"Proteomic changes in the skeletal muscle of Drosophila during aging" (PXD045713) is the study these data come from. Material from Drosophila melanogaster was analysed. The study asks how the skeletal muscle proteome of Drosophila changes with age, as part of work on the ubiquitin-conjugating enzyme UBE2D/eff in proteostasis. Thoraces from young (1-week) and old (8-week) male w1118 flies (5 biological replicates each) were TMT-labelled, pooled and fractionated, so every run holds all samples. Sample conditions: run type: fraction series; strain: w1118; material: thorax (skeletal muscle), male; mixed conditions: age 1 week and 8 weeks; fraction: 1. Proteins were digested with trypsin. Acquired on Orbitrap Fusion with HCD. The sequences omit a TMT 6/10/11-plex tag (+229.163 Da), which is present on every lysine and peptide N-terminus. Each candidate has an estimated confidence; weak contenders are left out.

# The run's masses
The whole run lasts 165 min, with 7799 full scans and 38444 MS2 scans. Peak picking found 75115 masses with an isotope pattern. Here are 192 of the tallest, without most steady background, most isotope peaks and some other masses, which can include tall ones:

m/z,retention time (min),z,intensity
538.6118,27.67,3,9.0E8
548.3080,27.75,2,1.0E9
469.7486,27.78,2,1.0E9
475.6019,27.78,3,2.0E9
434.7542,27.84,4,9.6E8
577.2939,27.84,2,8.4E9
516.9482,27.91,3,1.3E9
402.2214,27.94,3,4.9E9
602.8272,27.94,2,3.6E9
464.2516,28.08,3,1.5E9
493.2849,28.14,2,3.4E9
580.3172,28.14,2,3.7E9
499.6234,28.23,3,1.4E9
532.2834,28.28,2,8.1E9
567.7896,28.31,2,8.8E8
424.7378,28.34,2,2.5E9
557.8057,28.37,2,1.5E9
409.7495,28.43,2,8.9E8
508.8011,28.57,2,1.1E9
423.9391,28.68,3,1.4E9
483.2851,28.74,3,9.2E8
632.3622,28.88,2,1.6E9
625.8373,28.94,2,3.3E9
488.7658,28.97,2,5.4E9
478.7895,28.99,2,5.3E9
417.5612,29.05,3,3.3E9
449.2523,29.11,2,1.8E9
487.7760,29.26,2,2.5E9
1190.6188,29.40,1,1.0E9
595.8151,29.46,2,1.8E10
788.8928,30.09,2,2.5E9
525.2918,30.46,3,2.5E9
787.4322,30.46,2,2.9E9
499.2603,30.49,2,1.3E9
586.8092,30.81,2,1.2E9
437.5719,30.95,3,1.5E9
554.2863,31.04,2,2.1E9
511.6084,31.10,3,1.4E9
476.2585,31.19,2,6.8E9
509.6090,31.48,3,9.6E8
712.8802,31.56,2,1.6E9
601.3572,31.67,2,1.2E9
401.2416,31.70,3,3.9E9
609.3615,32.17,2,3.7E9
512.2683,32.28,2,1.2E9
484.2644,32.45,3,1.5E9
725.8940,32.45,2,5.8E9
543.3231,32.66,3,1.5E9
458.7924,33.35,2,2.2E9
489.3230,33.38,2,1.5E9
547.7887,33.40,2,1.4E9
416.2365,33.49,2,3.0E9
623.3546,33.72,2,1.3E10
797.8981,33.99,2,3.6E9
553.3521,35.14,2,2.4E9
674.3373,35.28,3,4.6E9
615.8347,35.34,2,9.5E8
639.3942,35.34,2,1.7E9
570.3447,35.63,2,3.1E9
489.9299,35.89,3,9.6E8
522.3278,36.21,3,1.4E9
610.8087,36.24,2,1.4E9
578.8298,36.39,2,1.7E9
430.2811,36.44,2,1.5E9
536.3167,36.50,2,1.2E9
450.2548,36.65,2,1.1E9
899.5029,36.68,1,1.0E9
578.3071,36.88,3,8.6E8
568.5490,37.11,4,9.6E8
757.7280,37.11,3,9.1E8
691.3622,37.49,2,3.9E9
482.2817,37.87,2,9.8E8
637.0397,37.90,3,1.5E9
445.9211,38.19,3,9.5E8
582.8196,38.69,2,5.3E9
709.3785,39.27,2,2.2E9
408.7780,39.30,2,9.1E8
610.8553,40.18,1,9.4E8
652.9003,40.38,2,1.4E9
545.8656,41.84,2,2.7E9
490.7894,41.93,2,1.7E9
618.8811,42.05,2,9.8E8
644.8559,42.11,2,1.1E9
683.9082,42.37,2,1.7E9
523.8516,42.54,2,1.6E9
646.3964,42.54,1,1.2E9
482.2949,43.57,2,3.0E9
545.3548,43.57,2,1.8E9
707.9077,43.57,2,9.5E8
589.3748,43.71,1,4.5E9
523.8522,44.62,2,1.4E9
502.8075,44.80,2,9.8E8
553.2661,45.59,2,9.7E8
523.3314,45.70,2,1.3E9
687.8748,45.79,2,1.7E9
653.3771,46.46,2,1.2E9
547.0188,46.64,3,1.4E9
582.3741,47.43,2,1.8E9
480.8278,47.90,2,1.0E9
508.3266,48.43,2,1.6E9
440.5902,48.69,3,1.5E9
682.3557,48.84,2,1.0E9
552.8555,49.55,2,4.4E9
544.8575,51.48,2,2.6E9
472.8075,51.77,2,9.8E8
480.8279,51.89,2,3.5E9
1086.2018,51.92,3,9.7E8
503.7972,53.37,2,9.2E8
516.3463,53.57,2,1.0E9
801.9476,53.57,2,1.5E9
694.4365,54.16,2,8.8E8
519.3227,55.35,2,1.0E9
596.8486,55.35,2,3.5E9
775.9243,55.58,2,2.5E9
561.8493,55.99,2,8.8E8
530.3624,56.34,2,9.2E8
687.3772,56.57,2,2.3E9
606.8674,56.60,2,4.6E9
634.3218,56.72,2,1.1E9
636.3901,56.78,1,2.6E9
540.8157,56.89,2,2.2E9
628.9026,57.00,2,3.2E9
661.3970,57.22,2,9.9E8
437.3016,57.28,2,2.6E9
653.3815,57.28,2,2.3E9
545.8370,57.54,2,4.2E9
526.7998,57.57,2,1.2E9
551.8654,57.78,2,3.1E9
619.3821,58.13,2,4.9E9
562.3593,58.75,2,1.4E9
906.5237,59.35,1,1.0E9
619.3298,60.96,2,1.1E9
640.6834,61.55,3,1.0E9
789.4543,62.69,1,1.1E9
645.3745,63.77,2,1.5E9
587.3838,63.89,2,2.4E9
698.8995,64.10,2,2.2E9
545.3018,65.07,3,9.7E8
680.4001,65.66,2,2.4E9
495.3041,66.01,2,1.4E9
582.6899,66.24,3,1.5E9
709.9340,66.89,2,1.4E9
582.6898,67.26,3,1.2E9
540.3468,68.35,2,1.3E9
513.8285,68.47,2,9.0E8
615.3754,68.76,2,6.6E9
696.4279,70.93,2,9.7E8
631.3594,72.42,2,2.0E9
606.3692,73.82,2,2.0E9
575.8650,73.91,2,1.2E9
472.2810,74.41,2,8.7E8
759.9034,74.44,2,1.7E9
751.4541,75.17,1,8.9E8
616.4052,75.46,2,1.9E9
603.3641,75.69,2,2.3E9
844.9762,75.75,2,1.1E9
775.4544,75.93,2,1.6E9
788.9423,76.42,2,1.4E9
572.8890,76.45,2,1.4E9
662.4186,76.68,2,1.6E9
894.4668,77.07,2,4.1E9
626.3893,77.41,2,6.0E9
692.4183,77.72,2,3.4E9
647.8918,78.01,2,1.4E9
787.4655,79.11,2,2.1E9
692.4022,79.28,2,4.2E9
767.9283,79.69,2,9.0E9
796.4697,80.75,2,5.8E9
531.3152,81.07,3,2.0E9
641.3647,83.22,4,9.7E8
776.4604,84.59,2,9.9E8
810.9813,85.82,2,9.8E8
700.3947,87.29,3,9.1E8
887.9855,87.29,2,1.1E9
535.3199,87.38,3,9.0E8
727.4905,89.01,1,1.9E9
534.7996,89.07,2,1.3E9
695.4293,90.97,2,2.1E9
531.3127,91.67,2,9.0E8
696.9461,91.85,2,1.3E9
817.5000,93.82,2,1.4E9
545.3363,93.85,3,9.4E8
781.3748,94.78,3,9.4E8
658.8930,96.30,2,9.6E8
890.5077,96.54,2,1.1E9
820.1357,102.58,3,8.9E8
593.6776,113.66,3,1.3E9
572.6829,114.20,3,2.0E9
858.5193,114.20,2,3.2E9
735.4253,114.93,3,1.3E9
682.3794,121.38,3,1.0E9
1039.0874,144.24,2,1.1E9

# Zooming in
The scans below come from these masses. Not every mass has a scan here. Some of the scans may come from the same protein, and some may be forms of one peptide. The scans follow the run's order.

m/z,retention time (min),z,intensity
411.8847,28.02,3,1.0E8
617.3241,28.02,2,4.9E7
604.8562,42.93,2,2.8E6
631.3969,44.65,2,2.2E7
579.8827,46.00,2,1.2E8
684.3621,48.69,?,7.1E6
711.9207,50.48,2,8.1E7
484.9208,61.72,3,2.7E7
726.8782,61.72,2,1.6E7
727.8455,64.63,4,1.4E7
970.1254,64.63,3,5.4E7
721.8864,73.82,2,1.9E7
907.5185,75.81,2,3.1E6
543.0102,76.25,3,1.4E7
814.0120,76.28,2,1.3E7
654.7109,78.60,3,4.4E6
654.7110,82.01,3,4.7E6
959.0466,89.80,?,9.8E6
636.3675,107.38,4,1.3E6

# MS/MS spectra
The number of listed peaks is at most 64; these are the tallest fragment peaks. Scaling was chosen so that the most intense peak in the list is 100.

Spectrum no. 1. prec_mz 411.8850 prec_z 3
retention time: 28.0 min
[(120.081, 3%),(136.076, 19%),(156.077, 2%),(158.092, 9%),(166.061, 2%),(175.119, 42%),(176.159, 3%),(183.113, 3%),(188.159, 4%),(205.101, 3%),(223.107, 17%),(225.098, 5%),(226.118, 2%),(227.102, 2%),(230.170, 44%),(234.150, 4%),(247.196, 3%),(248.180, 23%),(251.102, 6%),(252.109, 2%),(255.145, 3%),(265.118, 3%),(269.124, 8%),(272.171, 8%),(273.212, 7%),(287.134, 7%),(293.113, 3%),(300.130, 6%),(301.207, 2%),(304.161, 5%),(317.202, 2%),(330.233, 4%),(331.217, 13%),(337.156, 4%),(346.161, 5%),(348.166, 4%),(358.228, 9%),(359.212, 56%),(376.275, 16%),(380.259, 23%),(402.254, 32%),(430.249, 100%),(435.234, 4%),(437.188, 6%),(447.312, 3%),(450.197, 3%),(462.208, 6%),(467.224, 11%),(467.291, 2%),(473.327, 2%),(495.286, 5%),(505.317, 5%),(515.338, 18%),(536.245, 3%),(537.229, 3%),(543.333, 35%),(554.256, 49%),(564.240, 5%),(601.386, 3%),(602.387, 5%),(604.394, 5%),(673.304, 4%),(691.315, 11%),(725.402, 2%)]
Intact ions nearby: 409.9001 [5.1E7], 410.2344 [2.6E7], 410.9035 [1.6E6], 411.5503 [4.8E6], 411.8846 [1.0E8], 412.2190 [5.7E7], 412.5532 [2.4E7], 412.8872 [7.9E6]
Fragment ions: y1 +R at 175.119; y2 +E at 304.161; y3 +Y at 467.224; y4 +S at 554.256; y5 +H at 691.315; y5^2+ at 346.161; b1 +E at 359.212; b2 +A at 430.249; b3 +I at 543.333; y1-NH3 at 158.092; y2-NH3 at 287.134; y3-NH3 at 450.197; y4-H2O at 536.245; y4-NH3 at 537.229; y5-H2O at 673.304; y5-H2O^2+ at 337.156; a1 at 331.217; a2 at 402.254; a3 at 515.338; int. SY-CO at 223.107; int. HS at 225.098; int. SY at 251.102; int. YE-CO at 265.118; int. YE at 293.113; immonium Y at 136.076; tag ion at 230.170
Sequence: EAIHSYER
Est. probability: 99%

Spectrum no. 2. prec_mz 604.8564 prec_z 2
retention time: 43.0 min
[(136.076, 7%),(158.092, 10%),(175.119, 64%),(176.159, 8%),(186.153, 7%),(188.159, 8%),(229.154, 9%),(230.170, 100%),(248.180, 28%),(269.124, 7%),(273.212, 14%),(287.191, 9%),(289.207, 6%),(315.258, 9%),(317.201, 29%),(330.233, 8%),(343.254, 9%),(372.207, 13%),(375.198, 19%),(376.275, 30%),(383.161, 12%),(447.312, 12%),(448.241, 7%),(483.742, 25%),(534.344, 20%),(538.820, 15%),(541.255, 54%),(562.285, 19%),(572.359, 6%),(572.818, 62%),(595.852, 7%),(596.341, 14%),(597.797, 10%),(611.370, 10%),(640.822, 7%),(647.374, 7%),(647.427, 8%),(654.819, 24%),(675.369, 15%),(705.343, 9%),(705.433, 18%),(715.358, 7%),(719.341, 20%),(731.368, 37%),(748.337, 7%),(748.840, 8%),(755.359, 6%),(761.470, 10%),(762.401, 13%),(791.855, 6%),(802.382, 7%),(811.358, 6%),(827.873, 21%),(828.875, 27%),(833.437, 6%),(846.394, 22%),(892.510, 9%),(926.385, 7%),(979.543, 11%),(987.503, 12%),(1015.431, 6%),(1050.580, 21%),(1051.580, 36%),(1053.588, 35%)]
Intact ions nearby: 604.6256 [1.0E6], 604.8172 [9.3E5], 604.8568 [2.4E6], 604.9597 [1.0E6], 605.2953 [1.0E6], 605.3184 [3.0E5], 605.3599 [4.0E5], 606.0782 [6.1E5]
Fragment ions: y1 +K at 376.275; y2 +A at 447.312; y3 +S at 534.344; y4 +L at 647.427; y5 +N at 761.470; y6 +M at 892.510; b1 +S at 317.201; b2 +M at 448.241; b3 +N at 562.285; b4 +L at 675.369; b5 +S at 762.401; b6 +A at 833.437; a1 at 289.207; a4 at 647.374; parent-H2O^2+ at 595.852; parent-NH3^2+ at 596.341; tag ion at 230.170
Sequence: SMNLSAK
Est. probability: 99%

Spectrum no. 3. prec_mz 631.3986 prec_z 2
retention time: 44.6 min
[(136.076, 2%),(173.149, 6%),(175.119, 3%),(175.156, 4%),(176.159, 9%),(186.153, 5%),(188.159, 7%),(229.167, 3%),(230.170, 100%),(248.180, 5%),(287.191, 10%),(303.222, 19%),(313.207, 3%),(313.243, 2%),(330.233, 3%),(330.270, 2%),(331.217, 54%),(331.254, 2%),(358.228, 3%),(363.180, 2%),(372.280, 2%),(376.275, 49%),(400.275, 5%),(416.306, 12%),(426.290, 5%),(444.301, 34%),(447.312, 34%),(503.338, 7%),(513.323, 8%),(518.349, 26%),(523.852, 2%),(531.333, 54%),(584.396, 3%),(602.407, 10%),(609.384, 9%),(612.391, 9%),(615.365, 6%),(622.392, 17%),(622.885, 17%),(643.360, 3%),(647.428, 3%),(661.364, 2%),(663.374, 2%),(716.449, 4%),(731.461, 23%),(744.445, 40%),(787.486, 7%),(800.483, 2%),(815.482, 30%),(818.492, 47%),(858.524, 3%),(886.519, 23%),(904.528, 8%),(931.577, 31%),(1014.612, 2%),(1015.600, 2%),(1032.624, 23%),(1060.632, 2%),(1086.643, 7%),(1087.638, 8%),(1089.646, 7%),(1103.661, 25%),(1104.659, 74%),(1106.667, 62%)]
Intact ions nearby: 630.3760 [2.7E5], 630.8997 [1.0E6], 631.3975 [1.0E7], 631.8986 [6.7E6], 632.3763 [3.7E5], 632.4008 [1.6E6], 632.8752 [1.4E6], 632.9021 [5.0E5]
Fragment ions: y1 +K at 376.275; y2 +A at 447.312; y3 +A at 518.349; y5 +VN at 731.461; y6 +S at 818.492; y7 +L at 931.577; b1 +T at 331.217; b2 +L at 444.301; b3 +S at 531.333; b5 +VN at 744.445; b6 +A at 815.482; b7 +A at 886.519; y4-NH3 at 615.365; y6-H2O at 800.483; b2-H2O at 426.290; b3-H2O at 513.323; b4-H2O at 612.391; a1 at 303.222; a2 at 416.306; a3 at 503.338; a5 at 716.449; a6 at 787.486; a7 at 858.524; parent-H2O^2+ at 622.392; parent-NH3^2+ at 622.885; tag ion at 230.170
Sequence: TLSVNAAK
Est. probability: 85%

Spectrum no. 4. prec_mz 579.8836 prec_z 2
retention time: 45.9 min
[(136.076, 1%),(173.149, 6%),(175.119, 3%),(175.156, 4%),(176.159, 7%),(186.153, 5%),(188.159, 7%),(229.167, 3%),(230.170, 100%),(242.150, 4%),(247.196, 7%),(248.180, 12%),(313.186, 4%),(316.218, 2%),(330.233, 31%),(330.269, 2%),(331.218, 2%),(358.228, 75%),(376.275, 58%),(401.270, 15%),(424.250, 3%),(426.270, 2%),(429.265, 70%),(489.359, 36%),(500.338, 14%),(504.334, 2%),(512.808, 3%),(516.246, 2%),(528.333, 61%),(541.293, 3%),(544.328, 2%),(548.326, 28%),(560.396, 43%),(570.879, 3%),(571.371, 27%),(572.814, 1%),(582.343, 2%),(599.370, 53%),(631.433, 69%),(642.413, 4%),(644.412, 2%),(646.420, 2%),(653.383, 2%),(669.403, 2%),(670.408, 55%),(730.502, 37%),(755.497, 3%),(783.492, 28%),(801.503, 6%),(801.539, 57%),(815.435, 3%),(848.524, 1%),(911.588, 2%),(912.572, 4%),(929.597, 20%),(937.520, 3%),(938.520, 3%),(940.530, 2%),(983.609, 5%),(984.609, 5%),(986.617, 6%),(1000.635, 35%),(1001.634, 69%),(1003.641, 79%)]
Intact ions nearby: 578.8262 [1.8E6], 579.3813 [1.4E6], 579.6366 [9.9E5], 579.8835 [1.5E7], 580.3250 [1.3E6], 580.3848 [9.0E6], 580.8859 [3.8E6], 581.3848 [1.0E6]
Fragment ions: y1 +K at 376.275; y2 +L at 489.359; y3 +A at 560.396; y4 +A at 631.433; y4^2+ at 316.218; y5 +V at 730.502; y6 +A at 801.539; y6^2+ at 401.270; b1 +Q at 358.228; b2 +A at 429.265; b3 +V at 528.333; b4 +A at 599.370; b5 +A at 670.408; b6 +L at 783.492; b4-NH3 at 582.343; b5-NH3 at 653.383; a1 at 330.233; a3 at 500.338; a5 at 642.413; a6 at 755.497; parent-H2O^2+ at 570.879; parent-NH3^2+ at 571.371; int. AVA at 242.150; int. AVAA at 313.186; tag ion at 230.170
Sequence: QAVAALK
Est. probability: 99%

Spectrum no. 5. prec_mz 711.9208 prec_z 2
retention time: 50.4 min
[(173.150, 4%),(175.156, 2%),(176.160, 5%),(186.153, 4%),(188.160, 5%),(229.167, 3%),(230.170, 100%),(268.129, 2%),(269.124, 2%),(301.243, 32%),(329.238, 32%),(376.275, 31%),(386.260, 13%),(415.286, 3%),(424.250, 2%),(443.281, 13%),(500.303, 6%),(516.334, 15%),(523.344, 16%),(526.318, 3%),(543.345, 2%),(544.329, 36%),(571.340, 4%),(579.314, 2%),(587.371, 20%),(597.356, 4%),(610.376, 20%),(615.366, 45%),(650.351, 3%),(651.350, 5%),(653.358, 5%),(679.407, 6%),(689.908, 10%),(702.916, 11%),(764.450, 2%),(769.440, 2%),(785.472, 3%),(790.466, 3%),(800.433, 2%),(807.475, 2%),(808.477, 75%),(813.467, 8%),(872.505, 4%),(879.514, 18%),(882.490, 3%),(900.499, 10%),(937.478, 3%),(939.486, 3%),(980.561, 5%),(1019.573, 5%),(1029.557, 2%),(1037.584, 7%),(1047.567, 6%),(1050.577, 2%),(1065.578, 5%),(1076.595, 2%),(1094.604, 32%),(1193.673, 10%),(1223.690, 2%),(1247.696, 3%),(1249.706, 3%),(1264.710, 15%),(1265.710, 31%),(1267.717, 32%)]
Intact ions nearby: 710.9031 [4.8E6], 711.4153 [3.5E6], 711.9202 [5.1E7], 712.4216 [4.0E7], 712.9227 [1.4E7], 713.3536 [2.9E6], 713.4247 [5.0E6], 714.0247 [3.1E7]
Fragment ions: y1 +K at 376.275; y2 +F at 523.344; y3 +S at 610.376; y5 +PT at 808.477; y6 +A at 879.514; y7 +T at 980.561; y8 +G at 1037.584; y9 +G at 1094.604; b1 +V at 329.238; b2 +G at 386.260; b3 +G at 443.281; b4 +T at 544.329; b5 +A at 615.366; b7 +PT at 813.467; b8 +S at 900.499; b9 +F at 1047.567; y5-H2O at 790.466; y8-H2O at 1019.573; y9-H2O at 1076.595; b4-H2O at 526.318; b5-H2O at 597.356; b8-H2O at 882.490; b9-H2O at 1029.557; a1 at 301.243; a3 at 415.286; a4 at 516.334; a5 at 587.371; a7 at 785.472; a8 at 872.505; parent-H2O^2+ at 702.916; tag ion at 230.170
Sequence: VGGTAPTSFK
Est. probability: 99%

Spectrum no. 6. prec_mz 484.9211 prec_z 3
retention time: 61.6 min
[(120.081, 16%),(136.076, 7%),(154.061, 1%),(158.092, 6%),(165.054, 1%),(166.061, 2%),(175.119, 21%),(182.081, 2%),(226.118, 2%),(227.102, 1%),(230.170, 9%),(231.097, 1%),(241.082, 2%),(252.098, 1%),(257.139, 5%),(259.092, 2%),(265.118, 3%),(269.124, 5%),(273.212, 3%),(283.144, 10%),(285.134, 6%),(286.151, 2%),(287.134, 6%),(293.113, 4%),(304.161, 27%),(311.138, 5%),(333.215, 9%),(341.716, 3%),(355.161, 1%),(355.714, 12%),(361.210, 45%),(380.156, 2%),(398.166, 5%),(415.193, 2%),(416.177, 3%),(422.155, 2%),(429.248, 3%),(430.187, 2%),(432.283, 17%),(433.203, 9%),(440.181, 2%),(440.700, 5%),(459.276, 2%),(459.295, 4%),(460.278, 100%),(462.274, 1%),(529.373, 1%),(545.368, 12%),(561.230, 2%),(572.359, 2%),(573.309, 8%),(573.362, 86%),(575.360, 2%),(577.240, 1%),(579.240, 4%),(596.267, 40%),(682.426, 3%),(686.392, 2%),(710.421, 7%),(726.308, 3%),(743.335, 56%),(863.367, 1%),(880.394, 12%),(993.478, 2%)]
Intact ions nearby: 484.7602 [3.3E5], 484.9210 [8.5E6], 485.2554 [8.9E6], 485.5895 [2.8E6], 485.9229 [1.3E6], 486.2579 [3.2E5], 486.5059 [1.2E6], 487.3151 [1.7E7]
Fragment ions: y1 +R at 175.119; y2 +E at 304.161; y3 +E at 433.203; y4 +Y at 596.267; y5 +F at 743.335; y6 +H at 880.394; y6^2+ at 440.700; y7 +I at 993.478; b1 +M at 361.210; b2 +V at 460.278; b3 +I at 573.362; b4 +H at 710.421; b4^2+ at 355.714; b5^2+ +F at 429.248; y1-NH3 at 158.092; y2-H2O at 286.151; y2-NH3 at 287.134; y3-H2O at 415.193; y3-NH3 at 416.177; y4-NH3 at 579.240; y5-NH3 at 726.308; y6-NH3 at 863.367; a1 at 333.215; a2 at 432.283; a3 at 545.368; a4 at 682.426; int. EE-CO at 231.097; int. EE-H2O at 241.082; int. HF-CO at 257.139; int. EE at 259.092; int. YE-CO at 265.118; int. FY-CO at 283.144; int. HF at 285.134; int. YE at 293.113; int. FY at 311.138; int. YEE at 422.155; int. FYE at 440.181; int. HFYE at 577.240; immonium F at 120.081; immonium Y at 136.076; tag ion at 230.170
Sequence: MVIHFYEER
Est. probability: 99%

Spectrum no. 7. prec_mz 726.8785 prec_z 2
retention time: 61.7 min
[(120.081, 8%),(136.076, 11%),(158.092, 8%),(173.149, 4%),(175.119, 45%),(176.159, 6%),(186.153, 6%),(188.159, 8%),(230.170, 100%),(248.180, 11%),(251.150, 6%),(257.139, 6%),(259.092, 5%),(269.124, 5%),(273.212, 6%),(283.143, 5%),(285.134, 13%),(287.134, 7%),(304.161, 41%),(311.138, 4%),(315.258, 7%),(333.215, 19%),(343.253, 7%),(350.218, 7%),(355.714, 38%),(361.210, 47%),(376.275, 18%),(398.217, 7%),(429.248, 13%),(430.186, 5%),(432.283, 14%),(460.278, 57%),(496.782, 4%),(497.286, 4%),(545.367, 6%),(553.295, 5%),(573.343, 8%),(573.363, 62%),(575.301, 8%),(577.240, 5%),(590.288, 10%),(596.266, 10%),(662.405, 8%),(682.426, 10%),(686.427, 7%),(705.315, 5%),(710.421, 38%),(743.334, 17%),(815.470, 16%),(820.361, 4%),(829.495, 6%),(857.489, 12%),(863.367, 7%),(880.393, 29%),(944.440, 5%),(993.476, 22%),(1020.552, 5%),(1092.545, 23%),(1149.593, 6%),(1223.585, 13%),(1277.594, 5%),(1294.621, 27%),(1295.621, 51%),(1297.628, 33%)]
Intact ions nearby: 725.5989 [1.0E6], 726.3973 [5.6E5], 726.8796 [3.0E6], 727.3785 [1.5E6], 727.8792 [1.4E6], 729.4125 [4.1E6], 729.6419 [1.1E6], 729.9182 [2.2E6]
The same neutral mass as scan 6, in a different charge state and at about the same time. Shared peaks include that scan's b4^2+, b5^2+, y1, y2, y4, y5, y6 and y7.
Fragment ions: y1 +R at 175.119; y2 +E at 304.161; y4 +YE at 596.266; y5 +F at 743.334; y6 +H at 880.393; y7 +I at 993.476; y8 +V at 1092.545; b1 +M at 361.210; b2 +V at 460.278; b3 +I at 573.363; b4 +H at 710.421; b4^2+ at 355.714; b5 +F at 857.489; b5^2+ at 429.248; b6 +Y at 1020.552; b7 +E at 1149.593; b7^2+ at 575.301; y1-NH3 at 158.092; y2-NH3 at 287.134; y6-NH3 at 863.367; a1 at 333.215; a2 at 432.283; a3 at 545.367; a4 at 682.426; a5 at 829.495; int. IH at 251.150; int. HF-CO at 257.139; int. EE at 259.092; int. FY-CO at 283.143; int. HF at 285.134; int. FY at 311.138; int. VIH at 350.218; int. IHF at 398.217; int. VIHF at 497.286; int. HFYE at 577.240; immonium F at 120.081; immonium Y at 136.076; tag ion at 230.170
Sequence: MVIHFYEER
Est. probability: 99%

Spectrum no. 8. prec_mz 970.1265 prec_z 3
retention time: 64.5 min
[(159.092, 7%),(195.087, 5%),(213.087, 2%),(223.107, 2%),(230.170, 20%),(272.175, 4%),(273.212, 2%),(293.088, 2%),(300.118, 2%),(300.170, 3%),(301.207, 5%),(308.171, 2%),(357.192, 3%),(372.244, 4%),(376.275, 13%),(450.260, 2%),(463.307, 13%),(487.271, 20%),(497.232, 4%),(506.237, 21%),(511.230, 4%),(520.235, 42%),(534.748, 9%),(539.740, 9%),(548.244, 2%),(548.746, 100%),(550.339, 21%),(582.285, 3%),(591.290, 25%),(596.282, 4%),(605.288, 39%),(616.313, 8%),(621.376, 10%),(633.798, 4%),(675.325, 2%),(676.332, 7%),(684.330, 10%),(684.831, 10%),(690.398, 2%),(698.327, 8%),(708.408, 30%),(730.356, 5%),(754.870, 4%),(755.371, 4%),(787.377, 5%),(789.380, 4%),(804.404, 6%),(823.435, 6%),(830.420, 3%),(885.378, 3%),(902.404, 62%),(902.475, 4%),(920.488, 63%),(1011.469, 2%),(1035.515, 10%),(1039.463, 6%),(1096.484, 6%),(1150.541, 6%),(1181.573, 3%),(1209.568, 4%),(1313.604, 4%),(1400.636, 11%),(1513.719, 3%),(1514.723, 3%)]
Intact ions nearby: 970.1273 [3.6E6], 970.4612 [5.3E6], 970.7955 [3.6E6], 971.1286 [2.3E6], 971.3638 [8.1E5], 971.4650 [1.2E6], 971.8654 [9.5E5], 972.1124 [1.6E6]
Fragment ions: y1 +K at 376.275; y2 +S at 463.307; y3 +S at 550.339; y4 +A at 621.376; y5 +S at 708.408; y6 +D at 823.435; y7 +P at 920.488; y8 +D at 1035.515; y9 +D at 1150.541; y10 +Y at 1313.604; y11 +S at 1400.636; y12 +I at 1513.719; b1 +A at 301.207; b2 +A at 372.244; b3 +D at 487.271; b4 +E at 616.313; b5 +N at 730.356; b6 +G at 787.377; b7 +D at 902.404; b8 +H at 1039.463; b8^2+ at 520.235; b9 +G at 1096.484; b9^2+ at 548.746; b10 +L at 1209.568; b10^2+ at 605.288; b11^2+ +W at 698.327; b12^2+ +I at 754.870; y5-H2O at 690.398; y7-H2O at 902.475; b7-NH3 at 885.378; b8-H2O^2+ at 511.230; b9-H2O^2+ at 539.740; b10-H2O^2+ at 596.282; b13-H2O^2+ at 789.380; a1 at 273.212; a8 at 1011.469; a10 at 1181.573; int. HG at 195.087; int. DP at 213.087; int. LW-CO at 272.175; int. PDS at 300.118; int. LW at 300.170; int. HGL at 308.171; int. GLW at 357.192; immonium W at 159.092; tag ion at 230.170; b12^2+ isotope at 755.371; y12 isotope at 1514.723
Sequence: AADENGDHGLWISYDDPDSASSK
Est. probability: 99%

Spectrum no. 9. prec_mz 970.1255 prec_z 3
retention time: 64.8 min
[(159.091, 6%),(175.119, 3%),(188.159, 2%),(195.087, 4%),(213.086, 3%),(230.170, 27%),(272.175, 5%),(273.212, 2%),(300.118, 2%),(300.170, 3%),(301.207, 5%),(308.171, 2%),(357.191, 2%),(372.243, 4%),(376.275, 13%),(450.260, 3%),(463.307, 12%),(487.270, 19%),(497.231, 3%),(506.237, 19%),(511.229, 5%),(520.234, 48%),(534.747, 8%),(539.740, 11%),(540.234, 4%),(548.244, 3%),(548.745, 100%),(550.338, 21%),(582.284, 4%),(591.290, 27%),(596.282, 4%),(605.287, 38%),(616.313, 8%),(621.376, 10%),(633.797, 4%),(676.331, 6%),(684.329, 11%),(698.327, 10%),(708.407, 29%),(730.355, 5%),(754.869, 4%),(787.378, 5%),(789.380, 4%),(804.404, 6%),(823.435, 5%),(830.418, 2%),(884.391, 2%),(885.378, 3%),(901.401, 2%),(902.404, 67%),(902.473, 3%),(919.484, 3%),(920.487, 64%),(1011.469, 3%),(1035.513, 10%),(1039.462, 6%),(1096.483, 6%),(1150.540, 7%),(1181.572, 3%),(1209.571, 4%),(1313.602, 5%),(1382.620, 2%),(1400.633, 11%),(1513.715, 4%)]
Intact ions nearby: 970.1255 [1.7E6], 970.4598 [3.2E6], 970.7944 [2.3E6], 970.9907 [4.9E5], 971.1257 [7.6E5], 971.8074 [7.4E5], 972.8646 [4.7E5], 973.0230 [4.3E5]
Same precursor as scan 8 and at about the same time. The peaks in common include scan 8's y5, y6, y7, y8, y9, y10, y11 and y12.
Fragment ions: y1 +K at 376.275; y2 +S at 463.307; y3 +S at 550.338; y4 +A at 621.376; y5 +S at 708.407; y6 +D at 823.435; y7 +P at 920.487; y8 +D at 1035.513; y9 +D at 1150.540; y10 +Y at 1313.602; y11 +S at 1400.633; y12 +I at 1513.715; b1 +A at 301.207; b2 +A at 372.243; b3 +D at 487.270; b4 +E at 616.313; b5 +N at 730.355; b6 +G at 787.378; b7 +D at 902.404; b8 +H at 1039.462; b8^2+ at 520.234; b9 +G at 1096.483; b9^2+ at 548.745; b10 +L at 1209.571; b10^2+ at 605.287; b11^2+ +W at 698.327; b12^2+ +I at 754.869; y7-H2O at 902.473; y11-H2O at 1382.620; b7-H2O at 884.391; b7-NH3 at 885.378; b8-H2O^2+ at 511.229; b9-H2O^2+ at 539.740; b9-NH3^2+ at 540.234; b10-H2O^2+ at 596.282; b13-H2O^2+ at 789.380; a1 at 273.212; a8 at 1011.469; a10 at 1181.572; int. HG at 195.087; int. DP at 213.086; int. LW-CO at 272.175; int. PDS at 300.118; int. LW at 300.170; int. HGL at 308.171; int. GLW at 357.191; immonium W at 159.091; tag ion at 230.170
Sequence: AADENGDHGLWISYDDPDSASSK
Est. probability: 99%

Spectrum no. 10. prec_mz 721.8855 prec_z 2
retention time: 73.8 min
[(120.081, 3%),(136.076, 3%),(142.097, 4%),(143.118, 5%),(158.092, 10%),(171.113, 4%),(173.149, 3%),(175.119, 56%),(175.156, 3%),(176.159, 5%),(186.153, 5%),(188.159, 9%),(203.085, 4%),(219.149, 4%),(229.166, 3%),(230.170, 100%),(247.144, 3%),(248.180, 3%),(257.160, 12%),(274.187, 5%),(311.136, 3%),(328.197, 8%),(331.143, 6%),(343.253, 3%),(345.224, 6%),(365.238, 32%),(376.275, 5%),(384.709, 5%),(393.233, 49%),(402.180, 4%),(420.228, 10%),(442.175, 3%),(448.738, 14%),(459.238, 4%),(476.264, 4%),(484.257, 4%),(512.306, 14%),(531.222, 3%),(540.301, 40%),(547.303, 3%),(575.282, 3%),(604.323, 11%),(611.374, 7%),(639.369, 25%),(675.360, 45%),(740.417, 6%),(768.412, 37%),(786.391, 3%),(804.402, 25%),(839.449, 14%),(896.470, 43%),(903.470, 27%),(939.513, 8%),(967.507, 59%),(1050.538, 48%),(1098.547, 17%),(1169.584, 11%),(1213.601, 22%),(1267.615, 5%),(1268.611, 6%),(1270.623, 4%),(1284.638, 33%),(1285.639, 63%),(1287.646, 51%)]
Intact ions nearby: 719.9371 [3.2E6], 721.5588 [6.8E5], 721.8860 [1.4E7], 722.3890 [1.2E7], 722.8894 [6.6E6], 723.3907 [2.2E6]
Fragment ions: y1 +R at 175.119; y2 +V at 274.187; y3 +A at 345.224; y4 +M at 476.264; y5 +A at 547.303; y6 +G at 604.323; y7 +A at 675.360; y8 +E at 804.402; y9 +V at 903.470; y10 +F at 1050.538; b1 +Y at 393.233; b2 +F at 540.301; b3 +V at 639.369; b4 +E at 768.412; b5 +A at 839.449; b6 +G at 896.470; b7 +A at 967.507; b8 +M at 1098.547; b9 +A at 1169.584; y1-NH3 at 158.092; y2-NH3 at 257.160; y3-NH3 at 328.197; y4-NH3 at 459.238; y8-H2O at 786.391; a1 at 365.238; a2 at 512.306; a3 at 611.374; a4 at 740.417; a7 at 939.513; int. AV-CO at 143.118; int. AV at 171.113; int. AM at 203.085; int. FV-CO at 219.149; int. FV at 247.144; int. AGAM at 331.143; immonium F at 120.081; immonium Y at 136.076; tag ion at 230.170
Sequence: YFVEAGAMAVR
Est. probability: 99%

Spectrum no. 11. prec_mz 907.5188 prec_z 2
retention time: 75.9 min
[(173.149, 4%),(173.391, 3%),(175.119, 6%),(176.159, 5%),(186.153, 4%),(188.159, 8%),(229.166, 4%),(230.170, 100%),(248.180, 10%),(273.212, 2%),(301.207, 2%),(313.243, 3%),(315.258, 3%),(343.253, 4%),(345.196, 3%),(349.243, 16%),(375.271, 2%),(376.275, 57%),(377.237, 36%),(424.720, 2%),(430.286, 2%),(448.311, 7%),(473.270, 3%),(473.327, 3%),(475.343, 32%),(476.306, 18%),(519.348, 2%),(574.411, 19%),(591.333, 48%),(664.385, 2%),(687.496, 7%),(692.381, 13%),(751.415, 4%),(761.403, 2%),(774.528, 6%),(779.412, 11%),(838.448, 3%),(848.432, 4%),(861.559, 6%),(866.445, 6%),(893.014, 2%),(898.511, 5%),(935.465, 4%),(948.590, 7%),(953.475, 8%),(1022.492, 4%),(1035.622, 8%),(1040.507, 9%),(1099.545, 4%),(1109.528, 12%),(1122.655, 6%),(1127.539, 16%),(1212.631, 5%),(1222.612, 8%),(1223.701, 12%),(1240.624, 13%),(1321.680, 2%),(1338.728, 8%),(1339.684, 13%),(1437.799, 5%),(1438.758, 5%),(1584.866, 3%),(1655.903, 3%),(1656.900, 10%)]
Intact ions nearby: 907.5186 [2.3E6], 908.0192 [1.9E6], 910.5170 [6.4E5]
Fragment ions: y1 +K at 376.275; y2 +V at 475.343; y3 +V at 574.411; y4 +L at 687.496; y5 +S at 774.528; y6 +S at 861.559; y7 +S at 948.590; y8 +S at 1035.622; y9 +S at 1122.655; y10 +T at 1223.701; y11 +D at 1338.728; y12 +V at 1437.799; b1 +F at 377.237; b2 +V at 476.306; b3 +D at 591.333; b4 +T at 692.381; b5 +S at 779.412; b6 +S at 866.445; b7 +S at 953.475; b8 +S at 1040.507; b9 +S at 1127.539; b10 +L at 1240.624; b11 +V at 1339.684; b12 +V at 1438.758; b5-H2O at 761.403; b6-H2O at 848.432; b7-H2O at 935.465; b8-H2O at 1022.492; b9-H2O at 1109.528; b10-H2O at 1222.612; b11-H2O at 1321.680; a1 at 349.243; a2 at 448.311; a4 at 664.385; a5 at 751.415; a6 at 838.448; a9 at 1099.545; a10 at 1212.631; parent-H2O^2+ at 898.511; tag ion at 230.170
Sequence: FVDTSSSSSLVVK
Est. probability: 99%

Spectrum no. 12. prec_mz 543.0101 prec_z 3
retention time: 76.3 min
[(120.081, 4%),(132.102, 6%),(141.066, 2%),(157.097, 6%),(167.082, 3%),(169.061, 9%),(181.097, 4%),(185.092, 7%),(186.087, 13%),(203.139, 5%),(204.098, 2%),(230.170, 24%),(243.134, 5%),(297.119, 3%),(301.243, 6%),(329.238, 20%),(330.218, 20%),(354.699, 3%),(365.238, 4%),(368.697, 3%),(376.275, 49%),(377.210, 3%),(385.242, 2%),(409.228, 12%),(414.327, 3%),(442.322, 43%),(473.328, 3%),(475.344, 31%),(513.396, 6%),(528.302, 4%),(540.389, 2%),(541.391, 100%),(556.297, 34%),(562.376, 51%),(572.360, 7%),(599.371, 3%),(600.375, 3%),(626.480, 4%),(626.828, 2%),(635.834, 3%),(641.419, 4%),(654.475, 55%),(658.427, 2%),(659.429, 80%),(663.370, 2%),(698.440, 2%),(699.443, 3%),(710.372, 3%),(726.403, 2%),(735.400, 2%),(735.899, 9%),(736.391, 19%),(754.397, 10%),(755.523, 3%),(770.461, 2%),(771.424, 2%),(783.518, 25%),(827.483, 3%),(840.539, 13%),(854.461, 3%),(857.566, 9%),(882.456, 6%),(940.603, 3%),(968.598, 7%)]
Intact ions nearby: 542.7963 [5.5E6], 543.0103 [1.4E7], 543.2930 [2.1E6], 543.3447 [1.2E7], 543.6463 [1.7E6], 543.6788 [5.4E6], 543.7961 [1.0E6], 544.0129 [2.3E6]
Fragment ions: y1 +K at 376.275; y2 +V at 475.344; y3 +S at 562.376; y4 +P at 659.429; y4^2+ at 330.218; b1 +V at 329.238; b2 +I at 442.322; b3 +V at 541.391; b4 +I at 654.475; b5 +E at 783.518; b6 +G at 840.539; b7 +Q at 968.598; y4-H2O at 641.419; y5-NH3 at 770.461; y5-H2O^2+ at 385.242; y6-NH3 at 827.483; a1 at 301.243; a2 at 414.327; a3 at 513.396; a4 at 626.480; a5 at 755.523; a7 at 940.603; int. PS-CO at 157.097; int. PS-H2O at 167.082; int. PS at 185.092; int. GQ at 186.087; int. IE at 243.134; tag ion at 230.170
Sequence: VIVIEGQPSVK
Est. probability: 99%

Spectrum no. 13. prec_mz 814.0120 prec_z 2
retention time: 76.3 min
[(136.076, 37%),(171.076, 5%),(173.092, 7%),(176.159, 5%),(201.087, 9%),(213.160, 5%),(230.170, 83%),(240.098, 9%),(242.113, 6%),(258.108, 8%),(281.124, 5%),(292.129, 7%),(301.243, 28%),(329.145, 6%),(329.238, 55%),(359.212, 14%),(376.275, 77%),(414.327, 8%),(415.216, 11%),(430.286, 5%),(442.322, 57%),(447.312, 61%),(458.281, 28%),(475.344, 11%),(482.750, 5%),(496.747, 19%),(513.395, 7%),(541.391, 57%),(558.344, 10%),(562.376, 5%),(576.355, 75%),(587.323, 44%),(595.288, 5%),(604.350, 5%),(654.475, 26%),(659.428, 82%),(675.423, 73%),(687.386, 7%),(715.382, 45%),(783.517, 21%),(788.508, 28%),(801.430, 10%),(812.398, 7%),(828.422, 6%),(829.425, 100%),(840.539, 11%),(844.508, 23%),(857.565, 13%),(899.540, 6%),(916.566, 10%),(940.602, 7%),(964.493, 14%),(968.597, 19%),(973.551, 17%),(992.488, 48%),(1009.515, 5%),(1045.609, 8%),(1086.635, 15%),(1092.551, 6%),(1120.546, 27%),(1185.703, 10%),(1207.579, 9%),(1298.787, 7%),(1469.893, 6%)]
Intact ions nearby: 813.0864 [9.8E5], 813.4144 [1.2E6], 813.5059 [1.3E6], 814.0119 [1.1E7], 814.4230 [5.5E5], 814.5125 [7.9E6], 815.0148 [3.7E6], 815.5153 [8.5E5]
The same neutral mass as scan 12, in a different charge state and at about the same time. Recurring here: that scan's b4, b5, b6, b7, y1, y2, y3 and y4.
Fragment ions: y1 +K at 376.275; y2 +V at 475.344; y3 +S at 562.376; y4 +P at 659.428; y6 +GQ at 844.508; y7 +E at 973.551; y8 +I at 1086.635; y9 +V at 1185.703; y10 +I at 1298.787; b1 +V at 329.238; b2 +I at 442.322; b3 +V at 541.391; b4 +I at 654.475; b5 +E at 783.517; b6 +G at 840.539; b7 +Q at 968.597; a1 at 301.243; a2 at 414.327; a3 at 513.395; a7 at 940.602; tag ion at 230.170
Sequence: VIVIEGQPSVK
Est. probability: 99%

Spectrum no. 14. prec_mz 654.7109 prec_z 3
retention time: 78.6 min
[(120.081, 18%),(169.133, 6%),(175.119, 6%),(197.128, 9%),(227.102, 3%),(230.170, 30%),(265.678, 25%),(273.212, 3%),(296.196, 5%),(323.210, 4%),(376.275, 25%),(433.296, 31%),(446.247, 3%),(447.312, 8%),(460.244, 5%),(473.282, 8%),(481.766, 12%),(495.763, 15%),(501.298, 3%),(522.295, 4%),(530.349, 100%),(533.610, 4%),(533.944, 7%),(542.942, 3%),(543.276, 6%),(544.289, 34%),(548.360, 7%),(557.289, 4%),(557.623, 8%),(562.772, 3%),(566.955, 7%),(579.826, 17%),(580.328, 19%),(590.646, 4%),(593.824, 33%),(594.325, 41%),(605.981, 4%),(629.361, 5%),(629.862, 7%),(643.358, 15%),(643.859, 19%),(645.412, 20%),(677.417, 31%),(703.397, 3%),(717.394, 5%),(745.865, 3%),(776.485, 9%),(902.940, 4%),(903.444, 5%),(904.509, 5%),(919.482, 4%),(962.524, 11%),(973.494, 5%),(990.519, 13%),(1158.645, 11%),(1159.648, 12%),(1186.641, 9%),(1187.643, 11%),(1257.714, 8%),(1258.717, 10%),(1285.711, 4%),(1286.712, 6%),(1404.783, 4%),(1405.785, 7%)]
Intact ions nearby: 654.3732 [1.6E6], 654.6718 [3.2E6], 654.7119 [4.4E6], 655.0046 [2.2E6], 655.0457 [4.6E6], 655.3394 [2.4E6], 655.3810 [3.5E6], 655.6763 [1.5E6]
Fragment ions: y1 +K at 376.275; y2 +G at 433.296; y3 +P at 530.349; y3^2+ at 265.678; y4 +F at 677.417; y5 +V at 776.485; b2 +DR at 501.298; b6 at 919.482; b6^2+ at 460.244; b7 +A at 990.519; b7^2+ at 495.763; b8^2+ +P at 544.289; b9 +V at 1186.641; b9^2+ at 593.824; b10 +V at 1285.711; b10^2+ at 643.358; b7-NH3 at 973.494; a7 at 962.524; a9 at 1158.645; a10 at 1257.714; int. PV-CO at 169.133; int. PV at 197.128; int. PVV at 296.196; immonium F at 120.081; tag ion at 230.170; b9^2+ isotope at 594.325; b10^2+ isotope at 643.859; a9 isotope at 1159.648; b9 isotope at 1187.643; a10 isotope at 1258.717
Sequence: DRPSFSAPVVFPGK
Est. probability: 99%

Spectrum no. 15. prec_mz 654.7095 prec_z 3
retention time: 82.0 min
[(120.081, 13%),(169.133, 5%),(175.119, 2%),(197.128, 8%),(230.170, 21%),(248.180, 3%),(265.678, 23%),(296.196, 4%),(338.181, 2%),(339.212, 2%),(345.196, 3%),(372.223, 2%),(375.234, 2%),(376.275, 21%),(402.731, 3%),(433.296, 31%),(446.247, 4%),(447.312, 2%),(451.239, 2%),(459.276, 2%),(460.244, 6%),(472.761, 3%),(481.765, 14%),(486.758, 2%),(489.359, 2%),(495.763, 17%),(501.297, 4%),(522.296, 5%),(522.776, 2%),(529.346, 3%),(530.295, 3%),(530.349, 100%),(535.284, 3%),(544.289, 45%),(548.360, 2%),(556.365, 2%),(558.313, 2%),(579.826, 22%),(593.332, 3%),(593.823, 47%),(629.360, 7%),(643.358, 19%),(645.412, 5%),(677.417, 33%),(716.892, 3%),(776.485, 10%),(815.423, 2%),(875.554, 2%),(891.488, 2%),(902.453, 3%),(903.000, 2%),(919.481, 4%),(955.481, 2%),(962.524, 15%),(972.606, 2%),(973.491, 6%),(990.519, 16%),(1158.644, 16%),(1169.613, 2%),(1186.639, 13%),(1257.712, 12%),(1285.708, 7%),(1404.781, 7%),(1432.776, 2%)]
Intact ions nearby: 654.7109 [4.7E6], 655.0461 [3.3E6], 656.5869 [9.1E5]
Same precursor as scan 14, but 3 min later. The peaks in common include scan 14's b10, b10^2+, y1, y2, y3, y3^2+, y4 and y5.
Fragment ions: y1 +K at 376.275; y2 +G at 433.296; y3 +P at 530.349; y3^2+ at 265.678; y4 +F at 677.417; y4^2+ at 339.212; y5 +V at 776.485; y6 +V at 875.554; y7 +P at 972.606; b1 +D at 345.196; b2 +R at 501.297; b6 at 919.481; b6^2+ at 460.244; b7 +A at 990.519; b7^2+ at 495.763; b8^2+ +P at 544.289; b9 +V at 1186.639; b9^2+ at 593.823; b10 +V at 1285.708; b10^2+ at 643.358; b11 +F at 1432.776; b11^2+ at 716.892; b5-NH3 at 815.423; b6-NH3 at 902.453; b6-H2O^2+ at 451.239; b7-NH3 at 973.491; b7-H2O^2+ at 486.758; b8-H2O^2+ at 535.284; b9-NH3 at 1169.613; a6 at 891.488; a7 at 962.524; a9 at 1158.644; a10 at 1257.712; a11 at 1404.781; int. PV-CO at 169.133; int. PV at 197.128; int. PVV at 296.196; immonium F at 120.081; tag ion at 230.170
Sequence: DRPSFSAPVVFPGK
Est. probability: 99%

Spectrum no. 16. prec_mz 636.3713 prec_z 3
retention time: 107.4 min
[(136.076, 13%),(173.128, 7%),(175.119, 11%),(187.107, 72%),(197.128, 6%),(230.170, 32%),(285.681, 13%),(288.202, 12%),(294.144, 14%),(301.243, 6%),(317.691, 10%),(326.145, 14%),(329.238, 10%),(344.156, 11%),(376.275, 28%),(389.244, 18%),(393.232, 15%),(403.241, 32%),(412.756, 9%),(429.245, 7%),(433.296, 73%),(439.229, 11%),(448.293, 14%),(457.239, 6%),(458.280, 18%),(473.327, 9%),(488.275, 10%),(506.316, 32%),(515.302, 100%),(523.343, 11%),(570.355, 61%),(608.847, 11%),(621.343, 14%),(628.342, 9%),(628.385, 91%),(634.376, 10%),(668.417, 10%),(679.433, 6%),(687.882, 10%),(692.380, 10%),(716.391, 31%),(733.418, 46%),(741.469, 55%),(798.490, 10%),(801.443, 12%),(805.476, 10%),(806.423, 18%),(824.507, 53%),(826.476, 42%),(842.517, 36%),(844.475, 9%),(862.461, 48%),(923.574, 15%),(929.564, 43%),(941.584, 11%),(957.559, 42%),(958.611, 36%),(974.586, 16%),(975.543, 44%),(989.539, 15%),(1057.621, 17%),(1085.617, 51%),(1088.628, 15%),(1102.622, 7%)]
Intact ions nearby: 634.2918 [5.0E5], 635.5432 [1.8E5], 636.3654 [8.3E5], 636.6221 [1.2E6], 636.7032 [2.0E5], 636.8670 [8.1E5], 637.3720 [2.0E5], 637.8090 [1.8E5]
Fragment ions: y1 +R at 175.119; y7 at 826.476; y8 +Y at 989.539; y9 +L at 1102.622; b1 +V at 329.238; b2 +E at 458.280; b4 +LP at 668.417; b5 +H at 805.476; b5^2+ at 403.241; a1 at 301.243; immonium Y at 136.076; tag ion at 230.170
Sequence: VELPHLYPLLEQAR
Est. probability: 60%

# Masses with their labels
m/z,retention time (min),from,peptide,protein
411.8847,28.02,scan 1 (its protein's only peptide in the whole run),EAIHSYER,tsu (rests on one peptide)
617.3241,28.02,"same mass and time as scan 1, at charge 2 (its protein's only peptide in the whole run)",EAIHSYER,tsu (rests on one peptide)
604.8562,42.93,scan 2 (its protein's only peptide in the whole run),SMNLSAK,Glut1 (or a close relative) (rests on one peptide)
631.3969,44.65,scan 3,TLSVNAAK,CCT1
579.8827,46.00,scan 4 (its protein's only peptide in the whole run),QAVAALK,Lmpt (rests on one peptide)
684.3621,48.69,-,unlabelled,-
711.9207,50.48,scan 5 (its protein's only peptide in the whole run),VGGTAPTSFK,Ref1 (rests on one peptide)
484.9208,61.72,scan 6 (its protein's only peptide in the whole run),MVIHFYEER,Su(var)205 (rests on one peptide)
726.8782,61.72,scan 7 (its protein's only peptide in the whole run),MVIHFYEER,Su(var)205 (rests on one peptide)
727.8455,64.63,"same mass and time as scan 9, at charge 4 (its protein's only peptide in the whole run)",AADENGDHGLWISYDDPDSASSK,Idgf3 (rests on one peptide)
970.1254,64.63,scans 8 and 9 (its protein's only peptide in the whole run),AADENGDHGLWISYDDPDSASSK,Idgf3 (rests on one peptide)
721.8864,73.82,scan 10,YFVEAGAMAVR,CCT1
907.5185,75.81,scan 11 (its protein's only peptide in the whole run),FVDTSSSSSLVVK,snama (rests on one peptide)
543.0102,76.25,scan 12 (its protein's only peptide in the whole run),VIVIEGQPSVK,pix (rests on one peptide)
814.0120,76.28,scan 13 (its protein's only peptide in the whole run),VIVIEGQPSVK,pix (rests on one peptide)
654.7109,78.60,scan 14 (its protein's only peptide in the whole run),DRPSFSAPVVFPGK,yellow-f2 (rests on one peptide)
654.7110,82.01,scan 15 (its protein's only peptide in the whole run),DRPSFSAPVVFPGK,yellow-f2 (rests on one peptide)
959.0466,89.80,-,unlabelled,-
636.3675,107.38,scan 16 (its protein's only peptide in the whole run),VELPHLYPLLEQAR (uncertain),"IP09963p (Q4QQ93), if the peptide is right (rests on one peptide)"

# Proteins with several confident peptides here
- Scans 3 and 10: 2 peptides of T-complex protein 1 subunit alpha (CCT1, P12613). These scans cover residues 302-312 and 454-461 of its 557 residues.